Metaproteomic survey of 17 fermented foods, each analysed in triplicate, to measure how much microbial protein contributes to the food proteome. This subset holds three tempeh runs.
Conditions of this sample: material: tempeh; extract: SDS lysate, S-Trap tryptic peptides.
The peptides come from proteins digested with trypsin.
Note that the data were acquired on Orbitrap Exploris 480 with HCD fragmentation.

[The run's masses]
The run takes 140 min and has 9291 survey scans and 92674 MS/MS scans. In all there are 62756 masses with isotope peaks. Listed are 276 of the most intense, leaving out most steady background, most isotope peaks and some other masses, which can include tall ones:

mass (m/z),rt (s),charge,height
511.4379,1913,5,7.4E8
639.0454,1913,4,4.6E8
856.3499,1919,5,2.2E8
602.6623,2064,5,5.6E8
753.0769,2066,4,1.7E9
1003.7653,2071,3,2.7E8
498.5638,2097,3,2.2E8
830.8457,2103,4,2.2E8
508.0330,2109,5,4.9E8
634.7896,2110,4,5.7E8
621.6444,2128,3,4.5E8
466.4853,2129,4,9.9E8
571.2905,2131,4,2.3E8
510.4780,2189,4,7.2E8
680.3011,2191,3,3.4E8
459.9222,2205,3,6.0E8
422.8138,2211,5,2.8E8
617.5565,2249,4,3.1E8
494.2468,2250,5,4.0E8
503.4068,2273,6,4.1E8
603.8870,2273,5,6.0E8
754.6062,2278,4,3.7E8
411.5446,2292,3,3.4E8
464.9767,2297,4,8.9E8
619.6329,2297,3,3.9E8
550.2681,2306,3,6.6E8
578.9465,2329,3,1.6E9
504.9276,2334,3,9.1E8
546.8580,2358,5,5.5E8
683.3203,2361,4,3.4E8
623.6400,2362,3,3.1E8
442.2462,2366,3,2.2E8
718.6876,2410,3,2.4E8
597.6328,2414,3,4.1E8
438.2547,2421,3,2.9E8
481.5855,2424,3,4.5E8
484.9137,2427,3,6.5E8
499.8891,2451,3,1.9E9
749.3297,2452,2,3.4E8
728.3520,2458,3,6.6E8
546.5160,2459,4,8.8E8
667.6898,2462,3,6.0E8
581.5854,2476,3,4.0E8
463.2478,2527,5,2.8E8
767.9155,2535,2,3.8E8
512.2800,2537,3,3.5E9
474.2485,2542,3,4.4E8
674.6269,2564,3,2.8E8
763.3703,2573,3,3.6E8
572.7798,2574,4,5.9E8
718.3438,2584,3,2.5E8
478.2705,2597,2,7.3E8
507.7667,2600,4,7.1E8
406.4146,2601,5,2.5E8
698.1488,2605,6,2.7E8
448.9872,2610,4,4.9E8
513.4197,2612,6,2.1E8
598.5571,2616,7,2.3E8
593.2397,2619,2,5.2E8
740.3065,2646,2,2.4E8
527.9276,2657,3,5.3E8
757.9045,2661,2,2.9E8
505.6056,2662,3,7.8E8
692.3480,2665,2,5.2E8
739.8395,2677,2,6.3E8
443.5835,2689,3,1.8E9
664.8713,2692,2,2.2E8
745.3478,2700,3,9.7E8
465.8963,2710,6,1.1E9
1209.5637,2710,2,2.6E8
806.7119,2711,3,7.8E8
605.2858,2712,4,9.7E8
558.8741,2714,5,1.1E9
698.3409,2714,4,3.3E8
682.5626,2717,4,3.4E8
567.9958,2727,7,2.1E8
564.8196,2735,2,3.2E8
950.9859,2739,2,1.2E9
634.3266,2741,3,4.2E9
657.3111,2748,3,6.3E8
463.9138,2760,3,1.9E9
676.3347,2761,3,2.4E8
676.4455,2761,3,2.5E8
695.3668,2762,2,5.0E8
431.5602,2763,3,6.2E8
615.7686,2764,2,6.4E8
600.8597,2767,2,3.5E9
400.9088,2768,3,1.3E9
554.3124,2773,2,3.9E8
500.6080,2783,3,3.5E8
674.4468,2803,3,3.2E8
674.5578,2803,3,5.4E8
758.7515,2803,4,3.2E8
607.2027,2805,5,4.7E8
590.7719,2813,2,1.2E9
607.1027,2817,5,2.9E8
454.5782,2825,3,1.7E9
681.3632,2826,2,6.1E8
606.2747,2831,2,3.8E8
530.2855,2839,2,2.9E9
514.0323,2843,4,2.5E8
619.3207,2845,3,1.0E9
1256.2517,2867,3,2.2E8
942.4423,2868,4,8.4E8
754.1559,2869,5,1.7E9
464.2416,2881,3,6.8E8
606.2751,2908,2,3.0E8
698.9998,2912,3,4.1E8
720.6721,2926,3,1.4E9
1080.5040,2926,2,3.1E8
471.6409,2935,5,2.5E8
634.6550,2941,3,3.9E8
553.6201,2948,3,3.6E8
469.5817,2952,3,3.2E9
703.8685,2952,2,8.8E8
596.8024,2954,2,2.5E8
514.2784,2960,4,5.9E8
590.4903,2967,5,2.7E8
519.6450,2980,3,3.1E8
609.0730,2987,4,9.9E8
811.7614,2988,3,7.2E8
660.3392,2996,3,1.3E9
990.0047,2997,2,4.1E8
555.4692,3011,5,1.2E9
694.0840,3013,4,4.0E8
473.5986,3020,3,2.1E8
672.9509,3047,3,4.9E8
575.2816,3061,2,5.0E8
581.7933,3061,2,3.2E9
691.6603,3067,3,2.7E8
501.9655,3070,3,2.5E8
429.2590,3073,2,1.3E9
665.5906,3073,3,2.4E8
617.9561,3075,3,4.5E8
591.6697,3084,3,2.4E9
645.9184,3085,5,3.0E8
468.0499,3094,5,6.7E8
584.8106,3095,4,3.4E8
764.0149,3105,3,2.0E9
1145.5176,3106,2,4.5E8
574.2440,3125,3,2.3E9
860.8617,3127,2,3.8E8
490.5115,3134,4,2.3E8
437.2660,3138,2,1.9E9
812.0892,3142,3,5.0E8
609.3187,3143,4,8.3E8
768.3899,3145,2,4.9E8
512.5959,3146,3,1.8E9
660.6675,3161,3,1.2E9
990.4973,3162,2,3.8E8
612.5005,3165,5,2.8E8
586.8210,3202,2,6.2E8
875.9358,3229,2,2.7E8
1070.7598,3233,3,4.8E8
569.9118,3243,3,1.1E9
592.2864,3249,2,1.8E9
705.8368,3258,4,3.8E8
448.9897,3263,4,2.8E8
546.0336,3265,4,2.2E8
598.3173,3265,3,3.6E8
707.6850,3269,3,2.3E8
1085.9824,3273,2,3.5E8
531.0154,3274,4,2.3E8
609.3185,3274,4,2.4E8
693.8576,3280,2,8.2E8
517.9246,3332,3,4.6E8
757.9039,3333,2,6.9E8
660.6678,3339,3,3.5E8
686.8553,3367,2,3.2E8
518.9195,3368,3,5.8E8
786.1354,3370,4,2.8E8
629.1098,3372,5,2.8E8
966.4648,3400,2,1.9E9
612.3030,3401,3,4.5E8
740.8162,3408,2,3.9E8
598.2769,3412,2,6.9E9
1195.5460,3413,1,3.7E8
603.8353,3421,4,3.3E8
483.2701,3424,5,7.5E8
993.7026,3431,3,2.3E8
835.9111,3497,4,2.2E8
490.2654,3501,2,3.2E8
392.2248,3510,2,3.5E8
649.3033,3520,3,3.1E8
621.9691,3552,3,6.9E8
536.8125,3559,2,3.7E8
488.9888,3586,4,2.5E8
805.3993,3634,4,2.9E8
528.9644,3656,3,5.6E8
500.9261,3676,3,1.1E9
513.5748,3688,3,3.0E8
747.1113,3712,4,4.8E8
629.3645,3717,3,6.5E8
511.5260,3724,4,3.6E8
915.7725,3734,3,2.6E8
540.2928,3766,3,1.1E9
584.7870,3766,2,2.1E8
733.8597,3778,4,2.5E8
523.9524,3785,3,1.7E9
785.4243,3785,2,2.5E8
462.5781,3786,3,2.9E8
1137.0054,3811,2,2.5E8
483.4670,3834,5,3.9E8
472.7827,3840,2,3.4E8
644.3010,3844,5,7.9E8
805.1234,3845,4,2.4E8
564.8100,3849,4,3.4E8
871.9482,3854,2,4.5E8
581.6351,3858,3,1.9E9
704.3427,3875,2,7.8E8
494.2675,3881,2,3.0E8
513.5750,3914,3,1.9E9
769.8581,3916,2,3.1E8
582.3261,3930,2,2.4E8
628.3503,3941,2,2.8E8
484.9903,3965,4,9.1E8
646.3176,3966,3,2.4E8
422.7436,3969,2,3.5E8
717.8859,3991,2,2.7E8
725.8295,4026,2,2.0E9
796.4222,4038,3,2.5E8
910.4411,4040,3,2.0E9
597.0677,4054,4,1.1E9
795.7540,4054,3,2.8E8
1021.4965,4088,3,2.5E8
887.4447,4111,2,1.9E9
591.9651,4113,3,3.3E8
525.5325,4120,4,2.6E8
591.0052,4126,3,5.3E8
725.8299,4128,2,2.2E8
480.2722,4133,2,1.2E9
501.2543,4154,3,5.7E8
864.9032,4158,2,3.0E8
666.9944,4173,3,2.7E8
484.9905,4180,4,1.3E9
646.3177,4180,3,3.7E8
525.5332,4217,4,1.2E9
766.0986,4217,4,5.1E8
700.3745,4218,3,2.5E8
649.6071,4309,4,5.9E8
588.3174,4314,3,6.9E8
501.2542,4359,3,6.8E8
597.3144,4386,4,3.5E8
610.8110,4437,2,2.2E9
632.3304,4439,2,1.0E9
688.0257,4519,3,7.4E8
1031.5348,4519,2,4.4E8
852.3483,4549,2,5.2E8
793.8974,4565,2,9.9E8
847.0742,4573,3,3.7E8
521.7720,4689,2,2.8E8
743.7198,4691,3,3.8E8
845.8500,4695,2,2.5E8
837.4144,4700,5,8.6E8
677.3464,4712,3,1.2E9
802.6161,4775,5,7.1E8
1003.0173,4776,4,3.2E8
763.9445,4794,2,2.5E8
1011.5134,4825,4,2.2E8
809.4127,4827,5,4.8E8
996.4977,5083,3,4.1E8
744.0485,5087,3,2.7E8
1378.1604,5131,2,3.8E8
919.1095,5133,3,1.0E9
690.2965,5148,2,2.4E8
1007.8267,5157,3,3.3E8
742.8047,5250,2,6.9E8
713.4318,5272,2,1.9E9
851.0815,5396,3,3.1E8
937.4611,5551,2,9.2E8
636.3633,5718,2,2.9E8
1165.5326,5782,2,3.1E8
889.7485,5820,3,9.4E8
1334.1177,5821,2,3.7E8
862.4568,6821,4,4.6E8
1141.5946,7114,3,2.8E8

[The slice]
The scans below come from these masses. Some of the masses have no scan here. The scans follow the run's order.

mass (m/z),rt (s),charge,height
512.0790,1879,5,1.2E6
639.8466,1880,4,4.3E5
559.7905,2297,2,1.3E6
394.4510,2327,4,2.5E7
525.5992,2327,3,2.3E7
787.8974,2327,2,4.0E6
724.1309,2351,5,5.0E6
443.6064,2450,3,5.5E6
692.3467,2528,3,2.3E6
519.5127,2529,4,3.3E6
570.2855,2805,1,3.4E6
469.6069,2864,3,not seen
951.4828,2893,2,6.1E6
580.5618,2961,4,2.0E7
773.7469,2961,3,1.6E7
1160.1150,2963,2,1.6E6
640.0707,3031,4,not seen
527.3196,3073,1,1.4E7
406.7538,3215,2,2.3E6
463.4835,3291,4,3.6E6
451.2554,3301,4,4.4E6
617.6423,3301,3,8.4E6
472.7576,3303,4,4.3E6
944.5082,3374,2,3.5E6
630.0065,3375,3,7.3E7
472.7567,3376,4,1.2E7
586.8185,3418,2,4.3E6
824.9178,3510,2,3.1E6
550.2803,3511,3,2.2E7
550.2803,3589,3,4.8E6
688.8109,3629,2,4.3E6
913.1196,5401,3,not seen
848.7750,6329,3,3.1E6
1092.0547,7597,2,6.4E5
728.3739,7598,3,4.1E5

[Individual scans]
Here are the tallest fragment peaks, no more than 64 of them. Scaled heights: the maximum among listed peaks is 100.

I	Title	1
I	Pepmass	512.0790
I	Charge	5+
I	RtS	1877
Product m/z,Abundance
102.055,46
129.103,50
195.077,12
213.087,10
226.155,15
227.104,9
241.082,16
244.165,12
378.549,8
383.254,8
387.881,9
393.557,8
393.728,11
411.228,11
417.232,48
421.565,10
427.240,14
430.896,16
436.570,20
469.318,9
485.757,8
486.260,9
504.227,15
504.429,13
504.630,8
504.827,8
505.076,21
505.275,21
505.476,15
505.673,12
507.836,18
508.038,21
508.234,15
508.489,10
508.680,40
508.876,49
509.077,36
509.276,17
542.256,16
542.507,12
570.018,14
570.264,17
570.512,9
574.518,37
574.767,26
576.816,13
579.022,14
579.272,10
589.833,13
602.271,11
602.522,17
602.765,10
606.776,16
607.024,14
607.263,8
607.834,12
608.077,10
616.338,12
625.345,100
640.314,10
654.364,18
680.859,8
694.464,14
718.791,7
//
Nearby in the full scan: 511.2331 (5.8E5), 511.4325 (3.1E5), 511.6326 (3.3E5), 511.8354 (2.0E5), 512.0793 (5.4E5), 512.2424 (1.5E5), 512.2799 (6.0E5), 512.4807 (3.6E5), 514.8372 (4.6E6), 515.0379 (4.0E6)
Best candidate: KAAKPEPKQEAEPEEEAPKPKPK
Est. probability: 90%
Also possible: none close
Fragment ions: {"y11²⁺": 625.35, "y1-H2O": 129.10, "prec-NH3⁵⁺ M+1": 508.88, "y11³⁺": 417.23, "immonium E": 102.06, "prec-NH3⁵⁺": 508.68, "prec-NH3⁵⁺ M+2": 509.08, "b12³⁺": 436.57, "prec-NH3⁵⁺ M+3": 509.28, "y2-H2O": 226.16, "y6": 694.46, "b11²⁺": 589.83, "y10²⁺": 576.82, "y11-H2O²⁺": 616.34, "y2": 244.17, "y4": 469.32, "y12-H2O²⁺": 680.86, "b11³⁺": 393.56, "y7²⁺": 383.25}

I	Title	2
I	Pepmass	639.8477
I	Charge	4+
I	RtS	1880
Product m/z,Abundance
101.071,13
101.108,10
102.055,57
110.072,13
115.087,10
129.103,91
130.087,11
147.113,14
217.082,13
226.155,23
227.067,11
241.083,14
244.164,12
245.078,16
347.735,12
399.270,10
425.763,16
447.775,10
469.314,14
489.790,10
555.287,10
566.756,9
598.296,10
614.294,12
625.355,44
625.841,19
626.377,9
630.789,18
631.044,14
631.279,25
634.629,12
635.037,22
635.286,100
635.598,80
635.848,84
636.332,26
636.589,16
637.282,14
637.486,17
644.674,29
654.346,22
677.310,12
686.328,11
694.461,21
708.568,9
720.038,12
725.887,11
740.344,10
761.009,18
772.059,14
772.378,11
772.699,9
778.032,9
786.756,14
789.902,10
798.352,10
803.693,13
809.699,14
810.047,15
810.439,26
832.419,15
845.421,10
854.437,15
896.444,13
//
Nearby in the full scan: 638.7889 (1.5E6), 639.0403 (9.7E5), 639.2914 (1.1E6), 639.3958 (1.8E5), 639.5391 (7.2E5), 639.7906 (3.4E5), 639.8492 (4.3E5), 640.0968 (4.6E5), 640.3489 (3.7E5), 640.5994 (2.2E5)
Same neutral mass as scan 1, at another charge and at about the same time. The peaks in common include scan 1's y2, y4 and y6.
Best candidate: KAAKPEPKQEAEPEEEAPKPKPK
Est. probability: 99%
Also possible: none close
Fragment ions: {"y1-H2O": 129.10, "prec-NH3⁴⁺ M+1": 635.85, "prec-NH3⁴⁺": 635.60, "immonium E": 102.06, "b6": 625.36, "y17³⁺": 644.67, "y2-H2O": 226.16, "b12²⁺": 654.35, "y6": 694.46, "b8²⁺": 425.76, "y1": 147.11, "y4": 469.31, "immonium Q": 101.07, "b16²⁺": 896.44, "y6²⁺": 347.74, "y2": 244.16, "y19³⁺": 720.04, "y1-NH3": 130.09, "y14²⁺": 789.90, "y15-NH3²⁺": 845.42, "b9²⁺": 489.79, "b4": 399.27, "a1": 101.11, "y8²⁺": 447.78}

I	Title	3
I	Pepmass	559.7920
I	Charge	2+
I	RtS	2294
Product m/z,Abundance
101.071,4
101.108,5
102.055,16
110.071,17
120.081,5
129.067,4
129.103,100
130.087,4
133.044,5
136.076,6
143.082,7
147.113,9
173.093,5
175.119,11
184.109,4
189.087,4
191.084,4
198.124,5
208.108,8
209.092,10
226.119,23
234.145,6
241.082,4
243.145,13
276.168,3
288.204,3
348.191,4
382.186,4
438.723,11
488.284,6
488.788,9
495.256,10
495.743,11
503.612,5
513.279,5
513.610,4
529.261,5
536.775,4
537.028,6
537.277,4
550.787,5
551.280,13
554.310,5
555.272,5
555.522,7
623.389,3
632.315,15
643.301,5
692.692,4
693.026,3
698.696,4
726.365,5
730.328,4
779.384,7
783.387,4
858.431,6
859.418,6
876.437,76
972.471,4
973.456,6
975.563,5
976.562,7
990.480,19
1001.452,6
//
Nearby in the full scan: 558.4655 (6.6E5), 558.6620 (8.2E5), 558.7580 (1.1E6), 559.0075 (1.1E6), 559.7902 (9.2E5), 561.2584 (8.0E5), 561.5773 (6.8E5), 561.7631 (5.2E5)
Best candidate: KNPFHFNSK
Est. probability: 99%
Also possible: none close
Fragment ions: {"y1-H2O": 129.10, "y7": 876.44, "b2-NH3": 226.12, "y8": 990.48, "immonium H": 110.07, "y5": 632.32, "b2": 243.15, "prec-NH3²⁺": 551.28, "y7²⁺": 438.72, "y8²⁺": 495.74, "y4": 495.26, "y1": 147.11, "y6": 779.38, "y2": 234.15, "y7-H2O": 858.43, "y7-NH3": 859.42, "y8-NH3": 973.46, "immonium F": 120.08, "prec-H2O²⁺": 550.79, "internal PFHFN": 643.30, "a1": 101.11, "y3": 348.19, "y1-NH3": 130.09, "internal PFH": 382.19, "internal PFHFNS": 730.33, "b8": 972.47}

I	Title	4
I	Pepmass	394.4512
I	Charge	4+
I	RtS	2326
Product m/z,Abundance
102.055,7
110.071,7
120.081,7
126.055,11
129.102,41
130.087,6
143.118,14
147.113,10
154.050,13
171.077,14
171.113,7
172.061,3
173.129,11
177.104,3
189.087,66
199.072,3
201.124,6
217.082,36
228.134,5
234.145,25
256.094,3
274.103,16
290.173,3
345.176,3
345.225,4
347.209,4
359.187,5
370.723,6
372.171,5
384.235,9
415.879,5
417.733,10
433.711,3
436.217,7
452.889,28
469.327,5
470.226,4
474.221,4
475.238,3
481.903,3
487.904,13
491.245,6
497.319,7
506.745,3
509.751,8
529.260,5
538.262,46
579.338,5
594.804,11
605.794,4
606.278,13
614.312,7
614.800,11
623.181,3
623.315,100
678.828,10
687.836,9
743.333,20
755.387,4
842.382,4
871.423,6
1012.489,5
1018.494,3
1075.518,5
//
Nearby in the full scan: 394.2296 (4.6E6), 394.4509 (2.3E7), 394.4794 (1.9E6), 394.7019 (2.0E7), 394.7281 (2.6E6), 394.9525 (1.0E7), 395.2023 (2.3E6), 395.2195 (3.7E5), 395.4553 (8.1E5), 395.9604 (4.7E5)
Best candidate: LSEGLGFKHDQESK
Est. probability: 99%
Also possible: none close
Fragment ions: {"y11²⁺": 623.32, "internal SE-CO": 189.09, "y9²⁺": 538.26, "y1-H2O": 129.10, "internal SE": 217.08, "y2": 234.15, "y6": 743.33, "internal SEG": 274.10, "internal GL-CO": 143.12, "y5": 606.28, "y13³⁺": 487.90, "y11-NH3²⁺": 614.80, "y10²⁺": 594.80, "a2": 173.13, "y1": 147.11, "y12-H2O²⁺": 678.83, "y12²⁺": 687.84, "y8²⁺": 509.75, "y11-H2O²⁺": 614.31, "y7²⁺": 436.22, "immonium E": 102.06, "immonium F": 120.08, "immonium H": 110.07, "internal GL": 171.11, "y7": 871.42, "b2": 201.12, "y4": 491.25, "y1-NH3": 130.09, "y6²⁺": 372.17, "y9-H2O²⁺": 529.26, "internal GLG": 228.13, "y11³⁺": 415.88, "y9": 1075.52, "y4-NH3": 474.22, "internal SE-H2O": 199.07, "internal SEG-H2O": 256.09, "y8": 1018.49, "y3-H2O": 345.18}
Another precursor seems to contribute: RGVAIKDPSAPHGLR [z=4] - y3 345.23, b4 384.24, b5 497.32, y5 579.34

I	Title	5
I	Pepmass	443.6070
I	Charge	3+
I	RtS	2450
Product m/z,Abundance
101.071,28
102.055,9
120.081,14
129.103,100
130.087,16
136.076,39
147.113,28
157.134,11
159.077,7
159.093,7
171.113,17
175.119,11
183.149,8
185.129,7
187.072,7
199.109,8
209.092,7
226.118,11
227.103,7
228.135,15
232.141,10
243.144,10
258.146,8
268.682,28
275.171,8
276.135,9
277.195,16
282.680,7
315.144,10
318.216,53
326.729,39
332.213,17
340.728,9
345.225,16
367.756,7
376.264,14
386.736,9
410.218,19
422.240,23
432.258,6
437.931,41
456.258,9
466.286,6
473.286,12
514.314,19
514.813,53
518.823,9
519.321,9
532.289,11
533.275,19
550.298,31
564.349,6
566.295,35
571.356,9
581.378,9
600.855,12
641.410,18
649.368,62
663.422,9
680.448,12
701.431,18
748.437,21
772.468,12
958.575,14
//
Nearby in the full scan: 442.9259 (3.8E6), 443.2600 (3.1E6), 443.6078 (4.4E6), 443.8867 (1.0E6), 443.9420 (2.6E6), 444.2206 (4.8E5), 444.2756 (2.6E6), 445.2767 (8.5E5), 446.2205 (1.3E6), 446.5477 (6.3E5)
Best candidate: KNKPLVVQFQK
Est. probability: 99%
Also possible: none close
Fragment ions: {"y1-H2O": 129.10, "y5": 649.37, "prec-NH3³⁺": 437.93, "y4": 550.30, "y1": 147.11, "immonium Q": 101.07, "y3": 422.24, "y6": 748.44, "y4-NH3": 533.28, "b6-NH3²⁺": 332.21, "y1-NH3": 130.09, "y8": 958.58, "immonium F": 120.08, "y10²⁺": 600.86, "b6": 680.45, "b2-NH3": 226.12, "y4-H2O": 532.29, "b2": 243.14, "b6-NH3": 663.42, "b9-H2O²⁺ M+1": 519.32, "b9-H2O²⁺": 518.82, "b5": 581.38, "b6²⁺": 340.73, "y2": 275.17, "y2-NH3": 258.15, "b5-NH3²⁺": 282.68, "b5-NH3": 564.35}

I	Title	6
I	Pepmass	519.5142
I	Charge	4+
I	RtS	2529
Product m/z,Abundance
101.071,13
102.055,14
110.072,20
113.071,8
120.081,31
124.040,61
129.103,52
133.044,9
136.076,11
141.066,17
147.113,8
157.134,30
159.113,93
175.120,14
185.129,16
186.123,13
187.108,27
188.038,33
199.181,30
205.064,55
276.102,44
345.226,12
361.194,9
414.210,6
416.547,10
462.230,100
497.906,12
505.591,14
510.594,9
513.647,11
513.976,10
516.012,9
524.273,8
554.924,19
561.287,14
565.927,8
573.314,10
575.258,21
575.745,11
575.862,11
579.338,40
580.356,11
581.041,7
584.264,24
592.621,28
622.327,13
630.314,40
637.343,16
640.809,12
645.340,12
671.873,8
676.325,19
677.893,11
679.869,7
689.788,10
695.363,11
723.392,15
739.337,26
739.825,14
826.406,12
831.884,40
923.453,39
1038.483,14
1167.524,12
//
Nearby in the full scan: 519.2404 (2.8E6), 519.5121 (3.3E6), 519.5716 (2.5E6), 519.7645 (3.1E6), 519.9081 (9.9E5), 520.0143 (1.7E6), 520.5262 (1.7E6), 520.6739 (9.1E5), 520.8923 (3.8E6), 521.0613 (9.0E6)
Best candidate: SVLIGKVDC(cam)DEHKSLC(cam)SK
Est. probability: 90%
Also possible: none close
Fragment ions: {"a2": 159.11, "y1-H2O": 129.10, "y14²⁺": 831.88, "y16³⁺": 630.31, "y15³⁺": 592.62, "b2": 187.11, "immonium H": 110.07, "y14³⁺": 554.92, "b15³⁺": 561.29, "immonium E": 102.06, "y11²⁺": 689.79, "immonium C(cam)": 133.04, "y1": 147.11}
Another precursor seems to contribute: GM(ox)AIEDPSC(cam)PHGIR [z=3] - y1 175.12, b2 205.06, b3 276.10, y3 345.23, y5 579.34, y8 923.45, y9 1038.48, y10 1167.52

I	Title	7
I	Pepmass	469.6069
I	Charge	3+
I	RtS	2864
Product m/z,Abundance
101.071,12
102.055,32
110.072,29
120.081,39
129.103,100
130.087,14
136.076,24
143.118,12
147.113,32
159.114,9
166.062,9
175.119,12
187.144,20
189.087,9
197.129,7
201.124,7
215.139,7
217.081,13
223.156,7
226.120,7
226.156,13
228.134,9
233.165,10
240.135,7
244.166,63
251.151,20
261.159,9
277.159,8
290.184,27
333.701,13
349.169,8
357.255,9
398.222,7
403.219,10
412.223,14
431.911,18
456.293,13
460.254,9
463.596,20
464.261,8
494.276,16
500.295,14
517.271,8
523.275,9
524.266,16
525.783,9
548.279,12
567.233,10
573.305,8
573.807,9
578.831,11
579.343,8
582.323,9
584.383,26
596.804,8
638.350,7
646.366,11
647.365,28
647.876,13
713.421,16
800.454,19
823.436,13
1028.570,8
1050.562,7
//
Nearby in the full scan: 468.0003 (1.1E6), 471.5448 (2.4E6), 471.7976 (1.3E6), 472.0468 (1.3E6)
Best candidate: LHKDISELNLPK
Est. probability: 99%
Also possible: none close
Fragment ions: {"y1-H2O": 129.10, "y2": 244.17, "immonium E": 102.06, "y1": 147.11, "immonium H": 110.07, "y11²⁺": 647.37, "y5": 584.38, "prec-H2O³⁺": 463.60, "b2": 251.15, "y7": 800.45, "y11³⁺": 431.91, "y6": 713.42, "b4": 494.28, "y1-NH3": 130.09, "b7²⁺": 412.22, "b7": 823.44, "y2-H2O": 226.16, "internal SE": 217.08, "y10²⁺": 578.83, "b7-H2O²⁺": 403.22, "b8-NH3²⁺": 460.25, "b9²⁺": 525.78, "b10²⁺": 582.32, "internal SE-CO": 189.09, "internal LN": 228.13, "y3": 357.26, "b10-NH3²⁺": 573.81, "y9": 1028.57, "b9-NH3²⁺": 517.27, "y11-H2O²⁺": 638.35, "b9": 1050.56, "internal IS": 201.12, "a2": 223.16}

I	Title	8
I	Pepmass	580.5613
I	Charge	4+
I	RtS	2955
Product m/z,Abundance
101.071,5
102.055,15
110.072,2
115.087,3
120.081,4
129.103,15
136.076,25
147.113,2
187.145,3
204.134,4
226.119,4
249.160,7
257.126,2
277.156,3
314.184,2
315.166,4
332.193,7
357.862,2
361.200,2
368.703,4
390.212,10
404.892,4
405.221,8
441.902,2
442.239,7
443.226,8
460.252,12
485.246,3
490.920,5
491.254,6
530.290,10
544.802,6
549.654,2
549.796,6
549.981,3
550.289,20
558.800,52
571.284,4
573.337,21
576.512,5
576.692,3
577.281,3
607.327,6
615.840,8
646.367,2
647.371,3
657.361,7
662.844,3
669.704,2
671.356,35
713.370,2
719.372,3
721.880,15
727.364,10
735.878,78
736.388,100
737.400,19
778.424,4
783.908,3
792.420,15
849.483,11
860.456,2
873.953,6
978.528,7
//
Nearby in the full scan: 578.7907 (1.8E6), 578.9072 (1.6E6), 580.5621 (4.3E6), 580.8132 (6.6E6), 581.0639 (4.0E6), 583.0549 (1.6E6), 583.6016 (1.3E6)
Best candidate: ALRRPSYTNGPQEIYIQQGK
Est. probability: 99%
Also possible: none close
Fragment ions: {"b13²⁺": 735.88, "b10²⁺": 558.80, "b12²⁺": 671.36, "immonium Y": 136.08, "y5": 573.34, "b10-NH3²⁺": 550.29, "immonium E": 102.06, "b14²⁺": 792.42, "y1-H2O": 129.10, "y4": 460.25, "y7": 849.48, "b13-NH3²⁺": 727.36, "b9²⁺": 530.29, "b11³⁺": 405.22, "y4-NH3": 443.23, "y3": 332.19, "y8": 978.53, "y4-H2O": 442.24, "internal IY-CO": 249.16, "b15²⁺": 873.95, "b10-H2O²⁺": 549.80, "b11²⁺": 607.33, "b13³⁺ M+1": 491.25, "b13³⁺": 490.92, "immonium Q": 101.07, "y2": 204.13, "y3-NH3": 315.17, "internal PQ": 226.12, "y6²⁺": 368.70, "b14-NH3²⁺": 783.91, "internal IY": 277.16, "b12-NH3²⁺": 662.84, "y6-NH3": 719.37, "y3-H2O": 314.18, "internal QQ": 257.13, "y1": 147.11}

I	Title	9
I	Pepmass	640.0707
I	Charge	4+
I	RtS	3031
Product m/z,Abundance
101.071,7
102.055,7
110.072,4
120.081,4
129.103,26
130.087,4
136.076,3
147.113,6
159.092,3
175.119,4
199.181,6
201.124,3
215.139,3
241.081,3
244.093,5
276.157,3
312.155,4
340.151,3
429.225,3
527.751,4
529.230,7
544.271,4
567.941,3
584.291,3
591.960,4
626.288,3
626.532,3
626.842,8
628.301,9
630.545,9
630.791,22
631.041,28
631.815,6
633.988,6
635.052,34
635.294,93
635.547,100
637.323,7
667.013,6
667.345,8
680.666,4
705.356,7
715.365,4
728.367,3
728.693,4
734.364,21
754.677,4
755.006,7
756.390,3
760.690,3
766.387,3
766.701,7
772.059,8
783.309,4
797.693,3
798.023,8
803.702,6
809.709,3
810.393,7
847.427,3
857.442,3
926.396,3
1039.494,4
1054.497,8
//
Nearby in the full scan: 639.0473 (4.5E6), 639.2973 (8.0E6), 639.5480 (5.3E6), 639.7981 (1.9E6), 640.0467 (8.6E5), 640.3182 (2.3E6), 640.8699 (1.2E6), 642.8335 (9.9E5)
Best candidate: QDISDVARNEGVSVTETKVGC(cam)HR
Est. probability: 99%
Also possible: none close
Fragment ions: {"y20³⁺": 734.36, "y5": 628.30, "y21³⁺": 772.06, "y18³⁺ M+1": 667.35, "immonium E": 102.06, "y11²⁺": 637.32, "y22³⁺": 810.39, "a1": 101.07, "y4": 529.23, "y19³⁺": 705.36, "y18³⁺": 667.01, "y17³⁺": 633.99, "b2": 244.09, "y1": 175.12, "immonium H": 110.07, "y13²⁺": 715.37, "y9²⁺": 544.27, "y7²⁺": 429.23, "y6": 756.39, "b3-NH3": 340.15, "y7": 857.44}

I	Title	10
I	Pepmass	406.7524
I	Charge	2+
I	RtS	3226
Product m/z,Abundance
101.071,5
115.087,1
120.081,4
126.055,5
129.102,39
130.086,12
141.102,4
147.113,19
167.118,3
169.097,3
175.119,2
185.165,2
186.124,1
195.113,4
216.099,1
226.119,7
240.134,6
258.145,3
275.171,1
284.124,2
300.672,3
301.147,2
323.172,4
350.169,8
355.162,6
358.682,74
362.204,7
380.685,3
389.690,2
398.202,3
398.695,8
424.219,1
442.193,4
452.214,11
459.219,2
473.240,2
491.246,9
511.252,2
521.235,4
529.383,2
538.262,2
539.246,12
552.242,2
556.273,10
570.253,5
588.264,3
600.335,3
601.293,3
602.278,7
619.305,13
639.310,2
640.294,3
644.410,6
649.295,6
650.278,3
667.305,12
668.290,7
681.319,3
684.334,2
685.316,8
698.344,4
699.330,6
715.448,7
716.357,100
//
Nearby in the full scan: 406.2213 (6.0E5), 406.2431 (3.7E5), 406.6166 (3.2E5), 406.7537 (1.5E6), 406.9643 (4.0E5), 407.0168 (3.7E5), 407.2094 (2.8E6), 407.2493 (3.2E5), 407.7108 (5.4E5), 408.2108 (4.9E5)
Best candidate: PADLIKR
Est. probability: 45%
Also possible: none close
Fragment ions: {"y6": 715.45, "y5": 644.41, "a2": 141.10, "b2": 169.10, "y1": 175.12, "b3": 284.12, "y4": 529.38}

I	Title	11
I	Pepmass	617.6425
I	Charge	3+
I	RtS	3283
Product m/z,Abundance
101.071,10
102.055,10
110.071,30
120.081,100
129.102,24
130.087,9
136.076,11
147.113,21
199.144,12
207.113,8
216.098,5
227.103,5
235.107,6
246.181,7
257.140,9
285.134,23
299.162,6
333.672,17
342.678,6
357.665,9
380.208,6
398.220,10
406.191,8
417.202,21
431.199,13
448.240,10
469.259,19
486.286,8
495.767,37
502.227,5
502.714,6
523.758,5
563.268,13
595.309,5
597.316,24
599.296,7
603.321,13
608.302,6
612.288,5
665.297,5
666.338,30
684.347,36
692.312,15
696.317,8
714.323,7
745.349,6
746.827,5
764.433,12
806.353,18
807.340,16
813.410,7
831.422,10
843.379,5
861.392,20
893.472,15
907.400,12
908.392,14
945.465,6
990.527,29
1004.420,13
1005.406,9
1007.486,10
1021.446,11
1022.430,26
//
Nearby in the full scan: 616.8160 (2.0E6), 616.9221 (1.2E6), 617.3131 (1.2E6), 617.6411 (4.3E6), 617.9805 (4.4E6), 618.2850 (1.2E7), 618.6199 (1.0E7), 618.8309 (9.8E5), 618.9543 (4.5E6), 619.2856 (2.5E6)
Best candidate: HFKGEDFPEQNYIVK
Est. probability: 99%
Also possible: none close
Fragment ions: {"immonium F": 120.08, "y8²⁺": 495.77, "immonium H": 110.07, "y8": 990.53, "y1-H2O": 129.10, "b2": 285.13, "y1": 147.11, "b7": 861.39, "y7": 893.47, "b7²⁺": 431.20, "y6": 764.43, "immonium Y": 136.08, "immonium Q": 101.07, "immonium E": 102.06, "a2": 257.14, "y1-NH3": 130.09, "b6²⁺": 357.67, "b6-H2O": 696.32, "y2": 246.18, "b6": 714.32, "b5": 599.30, "internal PEQNYI": 745.35, "b7-H2O": 843.38, "internal PE": 227.10, "b11²⁺": 665.30, "b12²⁺": 746.83, "internal FPEQ": 502.23}
Another precursor seems to contribute: HFLAQSFNTNEDTAEK [z=3] - b3 398.22, y4 448.24, b4 469.26, y5 563.27, b5 597.32, b6 684.35, y6 692.31, y7 806.35, b7 831.42, y8 907.40, b8 945.47, y9 1021.45

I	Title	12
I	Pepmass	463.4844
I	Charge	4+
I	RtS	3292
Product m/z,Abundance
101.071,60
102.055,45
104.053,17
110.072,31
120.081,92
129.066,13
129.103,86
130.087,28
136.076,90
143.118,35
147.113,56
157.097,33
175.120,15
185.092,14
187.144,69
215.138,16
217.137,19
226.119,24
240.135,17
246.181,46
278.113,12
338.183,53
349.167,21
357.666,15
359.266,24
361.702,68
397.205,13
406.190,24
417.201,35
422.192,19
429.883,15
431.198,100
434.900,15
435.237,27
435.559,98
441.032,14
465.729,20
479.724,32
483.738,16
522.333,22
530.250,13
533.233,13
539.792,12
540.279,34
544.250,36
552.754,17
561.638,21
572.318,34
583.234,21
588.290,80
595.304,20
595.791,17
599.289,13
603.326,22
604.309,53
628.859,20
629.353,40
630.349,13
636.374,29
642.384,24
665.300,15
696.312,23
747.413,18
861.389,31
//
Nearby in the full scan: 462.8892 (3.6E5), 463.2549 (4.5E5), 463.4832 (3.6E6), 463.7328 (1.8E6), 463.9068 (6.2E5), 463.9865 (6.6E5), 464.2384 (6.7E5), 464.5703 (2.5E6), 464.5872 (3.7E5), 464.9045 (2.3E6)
The same neutral mass as scan 11, at another charge and at about the same time. Shared peaks include scan 11's b5, b6²⁺, b7, b7²⁺, b11²⁺, y1 and y2.
Best candidate: HFKGEDFPEQNYIVK
Est. probability: 99%
Also possible: none close
Fragment ions: {"b7²⁺": 431.20, "immonium F": 120.08, "immonium Y": 136.08, "y1-H2O": 129.10, "immonium Q": 101.07, "y1": 147.11, "y2": 246.18, "immonium E": 102.06, "b9²⁺": 544.25, "b8²⁺": 479.72, "b7": 861.39, "immonium H": 110.07, "y5": 636.37, "y1-NH3": 130.09, "y3": 359.27, "b6-H2O": 696.31, "y4": 522.33, "b7-H2O²⁺": 422.19, "y6-NH3": 747.41, "b11²⁺": 665.30, "b6²⁺": 357.67, "b5": 599.29}

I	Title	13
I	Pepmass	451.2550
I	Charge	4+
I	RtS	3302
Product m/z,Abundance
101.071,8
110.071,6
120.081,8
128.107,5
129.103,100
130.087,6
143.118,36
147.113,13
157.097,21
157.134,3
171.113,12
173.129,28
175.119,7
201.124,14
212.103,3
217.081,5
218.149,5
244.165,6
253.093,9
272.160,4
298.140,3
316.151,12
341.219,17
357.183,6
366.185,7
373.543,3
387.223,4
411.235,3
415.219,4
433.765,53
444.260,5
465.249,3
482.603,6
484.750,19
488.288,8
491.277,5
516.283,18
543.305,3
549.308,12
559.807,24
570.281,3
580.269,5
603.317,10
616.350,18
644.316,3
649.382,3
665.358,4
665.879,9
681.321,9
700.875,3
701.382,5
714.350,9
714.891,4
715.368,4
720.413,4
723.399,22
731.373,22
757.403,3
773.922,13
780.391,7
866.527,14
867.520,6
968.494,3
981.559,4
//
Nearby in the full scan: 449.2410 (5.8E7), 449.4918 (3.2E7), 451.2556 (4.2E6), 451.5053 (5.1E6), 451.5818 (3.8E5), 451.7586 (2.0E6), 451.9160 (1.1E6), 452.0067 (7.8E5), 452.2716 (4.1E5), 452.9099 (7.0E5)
Best candidate: GVVTDVIHDPGRGAPLAK
Est. probability: 99%
Also possible: none close
Fragment ions: {"a2": 129.10, "y9²⁺": 433.77, "y11²⁺": 559.81, "y14²⁺": 723.40, "b2": 157.10, "y15³⁺": 516.28, "y12²⁺": 616.35, "y9": 866.53, "y2-NH3": 201.12, "y15²⁺": 773.92, "y1": 147.11, "y16³⁺": 549.31, "internal VTD": 316.15, "y13²⁺": 665.88, "internal HD": 253.09, "y14³⁺": 482.60, "immonium H": 110.07, "y1-NH3": 130.09, "internal TD": 217.08, "y10²⁺": 491.28, "y13³⁺": 444.26, "y2": 218.15, "internal VVTD": 415.22, "y14-NH3²⁺": 714.89, "y10": 981.56, "internal VTD-H2O": 298.14, "internal DVIH": 465.25, "y11³⁺": 373.54, "b8²⁺": 411.24}

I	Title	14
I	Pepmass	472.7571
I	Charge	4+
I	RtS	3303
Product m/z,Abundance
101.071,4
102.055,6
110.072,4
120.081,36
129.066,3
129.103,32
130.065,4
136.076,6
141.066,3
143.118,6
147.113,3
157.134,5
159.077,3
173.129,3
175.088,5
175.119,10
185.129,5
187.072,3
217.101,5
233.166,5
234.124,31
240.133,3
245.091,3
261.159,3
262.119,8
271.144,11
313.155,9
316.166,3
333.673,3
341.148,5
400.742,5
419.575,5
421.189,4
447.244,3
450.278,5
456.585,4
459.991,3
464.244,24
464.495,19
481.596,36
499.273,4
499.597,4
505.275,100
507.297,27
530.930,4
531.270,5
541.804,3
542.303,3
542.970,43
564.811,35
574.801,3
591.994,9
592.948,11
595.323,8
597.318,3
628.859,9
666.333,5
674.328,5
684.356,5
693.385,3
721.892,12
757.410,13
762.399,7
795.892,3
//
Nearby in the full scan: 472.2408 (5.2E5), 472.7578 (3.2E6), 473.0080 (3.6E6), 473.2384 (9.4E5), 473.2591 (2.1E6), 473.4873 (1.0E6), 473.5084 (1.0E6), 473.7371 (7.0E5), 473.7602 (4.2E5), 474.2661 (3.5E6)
Best candidate: NFLAGEKDNVVRQIER
Est. probability: 99%
Also possible: none close
Fragment ions: {"y13³⁺": 505.28, "y14³⁺": 542.97, "y12³⁺": 481.60, "immonium F": 120.08, "y9²⁺": 564.81, "a2": 234.12, "y8²⁺": 507.30, "y13²⁺": 757.41, "y12²⁺": 721.89, "y1": 175.12, "y10²⁺": 628.86, "y15³⁺": 591.99, "b2": 262.12, "immonium E": 102.06, "internal LA-CO": 157.13, "y7²⁺": 450.28, "y6²⁺": 400.74, "internal LA": 185.13, "y10³⁺": 419.58, "internal FL-CO": 233.17, "immonium Q": 101.07, "internal FL": 261.16, "internal GE": 187.07, "y11²⁺": 693.39, "internal GE-CO": 159.08, "b2-NH3": 245.09, "internal AG": 129.07}

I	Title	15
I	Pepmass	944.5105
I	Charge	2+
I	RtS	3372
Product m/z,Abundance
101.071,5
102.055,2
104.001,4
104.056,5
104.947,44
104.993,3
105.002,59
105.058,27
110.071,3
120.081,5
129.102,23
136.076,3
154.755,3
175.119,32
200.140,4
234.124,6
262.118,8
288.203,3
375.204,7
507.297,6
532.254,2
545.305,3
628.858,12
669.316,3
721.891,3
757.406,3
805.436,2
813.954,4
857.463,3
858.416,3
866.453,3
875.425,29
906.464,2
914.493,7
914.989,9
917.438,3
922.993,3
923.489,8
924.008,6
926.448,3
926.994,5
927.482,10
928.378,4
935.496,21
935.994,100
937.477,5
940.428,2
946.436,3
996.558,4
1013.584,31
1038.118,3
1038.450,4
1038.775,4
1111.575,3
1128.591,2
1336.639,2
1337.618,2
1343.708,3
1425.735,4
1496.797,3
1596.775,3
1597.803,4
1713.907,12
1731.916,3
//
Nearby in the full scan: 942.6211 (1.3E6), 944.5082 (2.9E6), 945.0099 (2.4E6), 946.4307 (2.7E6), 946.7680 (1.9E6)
The same neutral mass as scan 14, at another charge. Recurring here: scan 14's b2, y1, y8²⁺, y10²⁺, y12²⁺ and y13²⁺.
Best candidate: NFLAGEKDNVVRQIER
Est. probability: 99%
Also possible: none close
Fragment ions: {"prec-NH3²⁺": 935.99, "y1": 175.12, "y8": 1013.58, "b8": 875.43, "prec-H2O²⁺": 935.50, "y10²⁺": 628.86, "b15": 1713.91, "b2": 262.12, "b3": 375.20, "y8²⁺": 507.30, "a2": 234.12, "immonium F": 120.08, "immonium Q": 101.07, "y8-NH3": 996.56, "y12-NH3": 1425.74, "y14²⁺": 813.95, "b15²⁺": 857.46, "y13-NH3": 1496.80, "y4": 545.31, "y9-NH3": 1111.58, "y13²⁺": 757.41, "y12²⁺": 721.89, "b12": 1343.71, "immonium E": 102.06, "y14-NH3²⁺": 805.44}

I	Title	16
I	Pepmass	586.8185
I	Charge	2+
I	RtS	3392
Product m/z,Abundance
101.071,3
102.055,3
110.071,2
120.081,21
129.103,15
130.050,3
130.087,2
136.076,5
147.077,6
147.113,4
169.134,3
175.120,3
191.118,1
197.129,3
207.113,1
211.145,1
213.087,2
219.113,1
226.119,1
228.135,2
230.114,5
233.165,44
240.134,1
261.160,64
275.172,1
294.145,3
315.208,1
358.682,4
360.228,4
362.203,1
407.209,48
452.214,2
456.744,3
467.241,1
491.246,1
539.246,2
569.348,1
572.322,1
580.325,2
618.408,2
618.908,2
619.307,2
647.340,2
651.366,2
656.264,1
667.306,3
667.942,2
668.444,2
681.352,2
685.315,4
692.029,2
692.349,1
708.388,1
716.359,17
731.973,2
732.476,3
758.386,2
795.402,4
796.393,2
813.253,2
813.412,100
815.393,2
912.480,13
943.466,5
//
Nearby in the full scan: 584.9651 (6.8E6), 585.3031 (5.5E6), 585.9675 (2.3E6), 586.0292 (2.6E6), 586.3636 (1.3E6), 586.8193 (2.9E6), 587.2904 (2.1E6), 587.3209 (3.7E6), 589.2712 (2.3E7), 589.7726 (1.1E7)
Best candidate: FLVPPQESQK
Est. probability: 99%
Also possible: none close
Fragment ions: {"y7": 813.41, "b2": 261.16, "y7²⁺": 407.21, "a2": 233.17, "immonium F": 120.08, "y6": 716.36, "y1-H2O": 129.10, "y8": 912.48, "y6²⁺": 358.68, "b3": 360.23, "y1": 147.11, "y7-H2O": 795.40, "immonium E": 102.06, "immonium Q": 101.07, "internal VP": 197.13, "internal VP-CO": 169.13, "internal PPQESQ": 667.31, "y8²⁺": 456.74, "internal PPQE": 452.21, "y5": 619.31, "y1-NH3": 130.09, "internal PPQES": 539.25, "y4": 491.25, "y3": 362.20, "internal PQ": 226.12, "y2": 275.17}

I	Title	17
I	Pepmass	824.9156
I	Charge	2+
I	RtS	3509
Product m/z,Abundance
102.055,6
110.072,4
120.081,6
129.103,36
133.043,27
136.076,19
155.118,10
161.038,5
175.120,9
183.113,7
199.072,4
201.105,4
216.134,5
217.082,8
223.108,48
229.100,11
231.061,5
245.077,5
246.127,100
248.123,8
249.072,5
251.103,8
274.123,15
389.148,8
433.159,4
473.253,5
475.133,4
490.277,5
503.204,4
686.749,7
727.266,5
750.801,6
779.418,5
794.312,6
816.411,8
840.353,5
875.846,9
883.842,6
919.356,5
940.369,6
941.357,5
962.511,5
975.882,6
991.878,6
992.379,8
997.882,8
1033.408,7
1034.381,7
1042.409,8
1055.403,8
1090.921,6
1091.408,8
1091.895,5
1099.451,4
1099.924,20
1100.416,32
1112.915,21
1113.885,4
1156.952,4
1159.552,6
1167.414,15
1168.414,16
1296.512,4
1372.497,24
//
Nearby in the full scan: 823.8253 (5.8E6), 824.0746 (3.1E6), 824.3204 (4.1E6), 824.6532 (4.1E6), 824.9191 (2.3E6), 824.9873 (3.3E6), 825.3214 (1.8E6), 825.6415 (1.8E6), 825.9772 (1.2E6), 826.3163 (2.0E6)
Best candidate: AC(cam)RDAISANSIPAFR
Est. probability: 90%
Also possible: none close
Fragment ions: {"immonium C(cam)": 133.04, "y1": 175.12, "prec-NH3²⁺": 816.41, "b11": 1159.55, "immonium F": 120.08, "y4": 490.28, "y4-NH3": 473.25, "y9": 962.51, "b4": 503.20}

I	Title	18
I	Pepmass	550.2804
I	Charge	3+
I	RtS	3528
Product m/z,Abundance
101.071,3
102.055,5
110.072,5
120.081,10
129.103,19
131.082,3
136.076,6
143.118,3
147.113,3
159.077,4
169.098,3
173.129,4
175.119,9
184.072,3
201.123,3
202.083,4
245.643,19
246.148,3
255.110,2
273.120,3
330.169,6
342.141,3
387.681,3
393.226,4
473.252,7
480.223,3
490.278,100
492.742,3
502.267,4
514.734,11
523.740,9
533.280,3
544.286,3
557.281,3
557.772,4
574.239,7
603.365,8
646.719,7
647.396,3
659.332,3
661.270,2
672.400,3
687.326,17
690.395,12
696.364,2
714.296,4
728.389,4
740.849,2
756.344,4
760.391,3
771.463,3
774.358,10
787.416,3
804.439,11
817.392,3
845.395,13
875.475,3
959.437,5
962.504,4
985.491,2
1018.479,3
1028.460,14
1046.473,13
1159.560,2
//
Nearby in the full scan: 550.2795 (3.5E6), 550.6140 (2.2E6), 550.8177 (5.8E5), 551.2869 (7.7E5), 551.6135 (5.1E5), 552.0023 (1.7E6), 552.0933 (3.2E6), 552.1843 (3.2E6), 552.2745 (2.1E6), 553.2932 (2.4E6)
The same neutral mass as scan 17, at another charge and at about the same time. Shared peaks include scan 17's b11, y1, y4 and y9.
Best candidate: AC(cam)RDAISANSIPAFR
Est. probability: 99%
Also possible: none close
Fragment ions: {"y4": 490.28, "y4²⁺": 245.64, "b6": 687.33, "b10-H2O": 1028.46, "b8": 845.40, "b10": 1046.47, "y6": 690.40, "b10-H2O²⁺": 514.73, "y7": 804.44, "immonium F": 120.08, "b7": 774.36, "b10²⁺": 523.74, "y1": 175.12, "y5": 603.37, "b5": 574.24, "y4-NH3": 473.25, "b9": 959.44, "internal SA": 159.08, "internal NS": 202.08, "internal IS-CO": 173.13, "b7-H2O": 756.34, "y3": 393.23, "y9": 962.50, "a6": 659.33, "internal SAN": 273.12, "internal SA-CO": 131.08, "b7²⁺": 387.68, "b9²⁺": 480.22, "a10": 1018.48, "internal NS-H2O": 184.07, "internal PA": 169.10, "internal IS": 201.12, "y8": 875.48, "y7-NH3": 787.42, "b11": 1159.56, "internal SAN-H2O": 255.11}

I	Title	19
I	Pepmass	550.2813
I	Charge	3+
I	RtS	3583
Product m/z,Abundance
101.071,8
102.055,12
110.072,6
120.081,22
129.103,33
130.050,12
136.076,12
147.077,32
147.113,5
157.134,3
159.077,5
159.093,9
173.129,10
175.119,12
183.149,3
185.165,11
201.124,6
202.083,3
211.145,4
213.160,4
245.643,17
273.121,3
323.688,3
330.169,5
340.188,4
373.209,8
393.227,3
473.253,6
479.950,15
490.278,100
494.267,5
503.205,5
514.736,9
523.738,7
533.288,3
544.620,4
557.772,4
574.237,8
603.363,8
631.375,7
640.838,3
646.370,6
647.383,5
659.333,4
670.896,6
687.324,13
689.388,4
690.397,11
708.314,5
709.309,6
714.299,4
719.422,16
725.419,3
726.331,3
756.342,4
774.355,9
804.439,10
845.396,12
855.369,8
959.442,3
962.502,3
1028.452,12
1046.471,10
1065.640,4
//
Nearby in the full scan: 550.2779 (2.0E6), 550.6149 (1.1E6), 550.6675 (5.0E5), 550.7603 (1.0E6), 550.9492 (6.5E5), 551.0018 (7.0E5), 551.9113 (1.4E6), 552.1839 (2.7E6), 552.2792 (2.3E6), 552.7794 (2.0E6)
Same precursor as scan 18. Recurring here: scan 18's y1, y3, y4, y4²⁺, y5, y6, y7 and y9.
Best candidate: AC(cam)RDAISANSIPAFR
Est. probability: 99%
Also possible: none close
Fragment ions: {"y4": 490.28, "immonium F": 120.08, "y4²⁺": 245.64, "b6": 687.32, "b10-H2O": 1028.45, "y1": 175.12, "b8": 845.40, "y6": 690.40, "internal IS-CO": 173.13, "b10": 1046.47, "y7": 804.44, "b10-H2O²⁺": 514.74, "b7": 774.36, "y5": 603.36, "b5": 574.24, "b10²⁺": 523.74, "internal IS": 201.12, "y4-NH3": 473.25, "b4": 503.21, "internal SA": 159.08, "a6": 659.33, "b7-H2O": 756.34, "internal IP": 211.15, "internal NS": 202.08, "internal IP-CO": 183.15, "internal SAN": 273.12, "y3": 393.23, "y9": 962.50, "b9": 959.44}

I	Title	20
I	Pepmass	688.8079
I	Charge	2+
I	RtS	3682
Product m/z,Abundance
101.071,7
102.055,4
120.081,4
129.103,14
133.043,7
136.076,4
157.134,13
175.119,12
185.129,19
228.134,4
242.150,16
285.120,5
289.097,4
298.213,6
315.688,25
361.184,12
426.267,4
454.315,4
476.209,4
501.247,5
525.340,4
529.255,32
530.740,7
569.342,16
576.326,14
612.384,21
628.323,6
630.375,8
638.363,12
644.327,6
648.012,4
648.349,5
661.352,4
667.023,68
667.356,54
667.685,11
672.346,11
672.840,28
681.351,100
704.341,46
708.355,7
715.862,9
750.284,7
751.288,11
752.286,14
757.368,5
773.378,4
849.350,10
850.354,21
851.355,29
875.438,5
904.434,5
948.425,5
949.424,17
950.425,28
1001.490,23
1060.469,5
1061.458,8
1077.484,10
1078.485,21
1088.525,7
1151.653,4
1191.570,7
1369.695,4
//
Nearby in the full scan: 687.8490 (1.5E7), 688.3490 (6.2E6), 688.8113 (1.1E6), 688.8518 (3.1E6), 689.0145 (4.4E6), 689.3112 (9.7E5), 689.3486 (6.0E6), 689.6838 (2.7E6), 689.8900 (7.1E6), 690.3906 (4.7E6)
Best candidate: GAC(cam)SPFEVPPC(cam)R
Est. probability: 90%
Also possible: none close
Fragment ions: {"y4": 529.26, "y8": 1001.49, "y1": 175.12, "y9": 1088.53, "a2": 101.07, "immonium C(cam)": 133.04, "y5": 628.32, "y8²⁺": 501.25, "y6": 757.37, "y7": 904.43, "b3": 289.10, "immonium F": 120.08, "immonium E": 102.06}

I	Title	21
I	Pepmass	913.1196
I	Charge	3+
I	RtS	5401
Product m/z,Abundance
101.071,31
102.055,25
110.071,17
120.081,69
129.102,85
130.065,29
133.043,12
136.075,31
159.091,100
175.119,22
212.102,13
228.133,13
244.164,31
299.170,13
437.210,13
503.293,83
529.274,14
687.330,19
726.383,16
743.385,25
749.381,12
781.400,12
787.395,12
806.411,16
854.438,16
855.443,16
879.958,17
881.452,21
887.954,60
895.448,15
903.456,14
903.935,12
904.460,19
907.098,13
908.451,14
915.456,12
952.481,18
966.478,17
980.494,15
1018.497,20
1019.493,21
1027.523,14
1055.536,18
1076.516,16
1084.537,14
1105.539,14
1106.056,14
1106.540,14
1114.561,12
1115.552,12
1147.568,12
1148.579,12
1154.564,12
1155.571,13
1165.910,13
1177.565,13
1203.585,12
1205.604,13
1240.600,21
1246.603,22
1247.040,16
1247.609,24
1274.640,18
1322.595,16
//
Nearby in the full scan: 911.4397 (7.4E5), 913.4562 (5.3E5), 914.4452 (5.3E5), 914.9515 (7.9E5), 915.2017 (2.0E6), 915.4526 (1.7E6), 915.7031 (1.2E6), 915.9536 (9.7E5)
Best candidate: DLSGSIKEILGTC(cam)VSVGC(cam)TVDGKDPK at M+2
Est. probability: 45%
Also possible: SEHVKSKPSSSIHNSRVPMDTEER (confidence 10%)
Fragment ions for the first candidate: {"y1-H2O": 129.10, "y2": 244.16, "immonium E": 102.06, "b24²⁺": 1246.60, "y9": 1019.49, "y10": 1076.52, "b19-H2O²⁺": 980.49, "immonium C(cam)": 133.04}

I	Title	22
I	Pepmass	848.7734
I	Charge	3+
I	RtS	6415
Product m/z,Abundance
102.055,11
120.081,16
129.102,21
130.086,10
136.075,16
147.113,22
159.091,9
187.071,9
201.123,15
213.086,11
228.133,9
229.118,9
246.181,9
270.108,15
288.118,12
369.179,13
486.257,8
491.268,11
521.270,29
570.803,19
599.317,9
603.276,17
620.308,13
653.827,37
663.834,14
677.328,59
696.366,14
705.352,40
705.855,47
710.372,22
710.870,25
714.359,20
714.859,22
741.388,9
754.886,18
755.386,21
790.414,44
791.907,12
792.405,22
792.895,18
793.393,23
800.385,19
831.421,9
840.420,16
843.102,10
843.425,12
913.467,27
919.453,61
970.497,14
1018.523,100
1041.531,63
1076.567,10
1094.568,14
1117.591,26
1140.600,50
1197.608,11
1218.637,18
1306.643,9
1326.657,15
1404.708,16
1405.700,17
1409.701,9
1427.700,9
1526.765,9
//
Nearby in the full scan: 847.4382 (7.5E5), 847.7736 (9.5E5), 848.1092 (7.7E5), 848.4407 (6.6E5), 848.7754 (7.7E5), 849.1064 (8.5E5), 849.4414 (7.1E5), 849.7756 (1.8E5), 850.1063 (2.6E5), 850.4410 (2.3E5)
Best candidate: ATEGGREVLGAVGETVVEIGENMVK
Est. probability: 99%
Also possible: none close
Fragment ions: {"y9": 1018.52, "b11": 1041.53, "y8": 919.45, "y6": 677.33, "b12": 1140.60, "b15-NH3²⁺": 705.86, "y7": 790.41, "b15-H2O²⁺": 705.35, "b11²⁺": 521.27, "b9": 913.47, "y10": 1117.59, "y1": 147.11, "b15²⁺ M+1": 714.86, "y1-H2O": 129.10, "b16-NH3²⁺": 755.39, "b15²⁺": 714.36, "b12²⁺": 570.80, "b8": 800.39, "b16-H2O²⁺": 754.89, "y11": 1218.64, "y13 M+1": 1405.70, "y5-NH3": 603.28, "y13": 1404.71, "b14": 1326.66, "internal TEG-H2O": 270.11, "internal TV": 201.12, "b14²⁺": 663.83, "b10": 970.50, "y5": 620.31, "internal TEG": 288.12, "b13": 1197.61, "y4": 491.27, "immonium E": 102.06, "y1-NH3": 130.09, "prec-NH3³⁺": 843.10, "b15-H2O": 1409.70, "b13²⁺": 599.32, "internal EV": 229.12, "b16": 1526.77, "b15": 1427.70, "y2": 246.18, "internal EG": 187.07, "internal GAV": 228.13}

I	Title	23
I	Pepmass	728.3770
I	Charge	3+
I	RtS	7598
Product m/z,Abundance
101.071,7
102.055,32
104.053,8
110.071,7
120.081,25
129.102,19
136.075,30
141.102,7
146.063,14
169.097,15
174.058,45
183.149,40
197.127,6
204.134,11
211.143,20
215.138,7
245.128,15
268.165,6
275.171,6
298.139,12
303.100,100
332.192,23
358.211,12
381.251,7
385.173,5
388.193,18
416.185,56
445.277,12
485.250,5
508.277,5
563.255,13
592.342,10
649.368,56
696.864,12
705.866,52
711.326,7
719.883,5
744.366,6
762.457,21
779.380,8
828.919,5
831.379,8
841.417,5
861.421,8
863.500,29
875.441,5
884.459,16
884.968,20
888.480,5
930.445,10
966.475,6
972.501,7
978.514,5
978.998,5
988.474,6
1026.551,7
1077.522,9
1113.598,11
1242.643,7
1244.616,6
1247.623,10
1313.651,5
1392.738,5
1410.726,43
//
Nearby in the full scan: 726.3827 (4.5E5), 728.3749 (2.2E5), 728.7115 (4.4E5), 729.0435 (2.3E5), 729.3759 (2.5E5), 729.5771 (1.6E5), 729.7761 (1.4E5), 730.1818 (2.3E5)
Best candidate: (ac)-MEIFPIPAESYTLGFIGAGK
Est. probability: 99%
Also possible: none close
Fragment ions: {"b2": 303.10, "b3": 416.19, "y7": 649.37, "y14²⁺": 705.87, "b1": 174.06, "y14": 1410.73, "internal PI-CO": 183.15, "immonium E": 102.06, "immonium Y": 136.08, "y9": 863.50, "immonium F": 120.08, "y4": 332.19, "y8": 762.46, "y17²⁺ M+1": 884.97, "internal PI": 211.14, "y1-H2O": 129.10, "a3": 388.19, "y17²⁺": 884.46, "internal PA": 169.10, "internal FP": 245.13, "a1": 146.06, "b4": 563.26, "y14-H2O²⁺": 696.86, "y5": 445.28, "internal PAE": 298.14, "internal IFP": 358.21, "y11": 1113.60, "y2": 204.13, "y6": 592.34, "immonium M": 104.05, "y12": 1242.64, "y10": 1026.55, "internal TL": 215.14, "internal PA-CO": 141.10, "y3": 275.17, "internal TL-H2O": 197.13, "y14-H2O": 1392.74, "y13": 1313.65, "internal PAES": 385.17, "internal PIPAE": 508.28}

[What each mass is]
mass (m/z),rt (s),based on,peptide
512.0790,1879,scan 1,KAAKPEPKQEAEPEEEAPKPKPK
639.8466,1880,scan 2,KAAKPEPKQEAEPEEEAPKPKPK
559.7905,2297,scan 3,KNPFHFNSK
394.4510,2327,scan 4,LSEGLGFKHDQESK
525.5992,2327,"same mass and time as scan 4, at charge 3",LSEGLGFKHDQESK
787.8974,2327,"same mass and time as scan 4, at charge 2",LSEGLGFKHDQESK
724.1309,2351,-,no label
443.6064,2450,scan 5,KNKPLVVQFQK
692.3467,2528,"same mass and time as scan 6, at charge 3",SVLIGKVDC(cam)DEHKSLC(cam)SK
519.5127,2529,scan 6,SVLIGKVDC(cam)DEHKSLC(cam)SK
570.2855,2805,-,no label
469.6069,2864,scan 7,LHKDISELNLPK
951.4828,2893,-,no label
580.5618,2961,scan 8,ALRRPSYTNGPQEIYIQQGK
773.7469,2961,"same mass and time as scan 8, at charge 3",ALRRPSYTNGPQEIYIQQGK
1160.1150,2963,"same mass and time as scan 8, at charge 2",ALRRPSYTNGPQEIYIQQGK
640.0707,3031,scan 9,QDISDVARNEGVSVTETKVGC(cam)HR
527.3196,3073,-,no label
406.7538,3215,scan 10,PADLIKR (only a guess)
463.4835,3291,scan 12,HFKGEDFPEQNYIVK
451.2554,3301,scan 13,GVVTDVIHDPGRGAPLAK
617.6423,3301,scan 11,HFKGEDFPEQNYIVK
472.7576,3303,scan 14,NFLAGEKDNVVRQIER
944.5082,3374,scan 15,NFLAGEKDNVVRQIER
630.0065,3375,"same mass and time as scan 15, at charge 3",NFLAGEKDNVVRQIER
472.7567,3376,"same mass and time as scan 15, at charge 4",NFLAGEKDNVVRQIER
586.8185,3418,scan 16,FLVPPQESQK
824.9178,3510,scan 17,AC(cam)RDAISANSIPAFR
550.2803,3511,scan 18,AC(cam)RDAISANSIPAFR
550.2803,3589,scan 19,AC(cam)RDAISANSIPAFR
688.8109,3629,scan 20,GAC(cam)SPFEVPPC(cam)R
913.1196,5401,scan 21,DLSGSIKEILGTC(cam)VSVGC(cam)TVDGKDPK at M+2 (only a guess)
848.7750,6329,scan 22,ATEGGREVLGAVGETVVEIGENMVK
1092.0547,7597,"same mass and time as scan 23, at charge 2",(ac)-MEIFPIPAESYTLGFIGAGK
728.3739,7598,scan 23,(ac)-MEIFPIPAESYTLGFIGAGK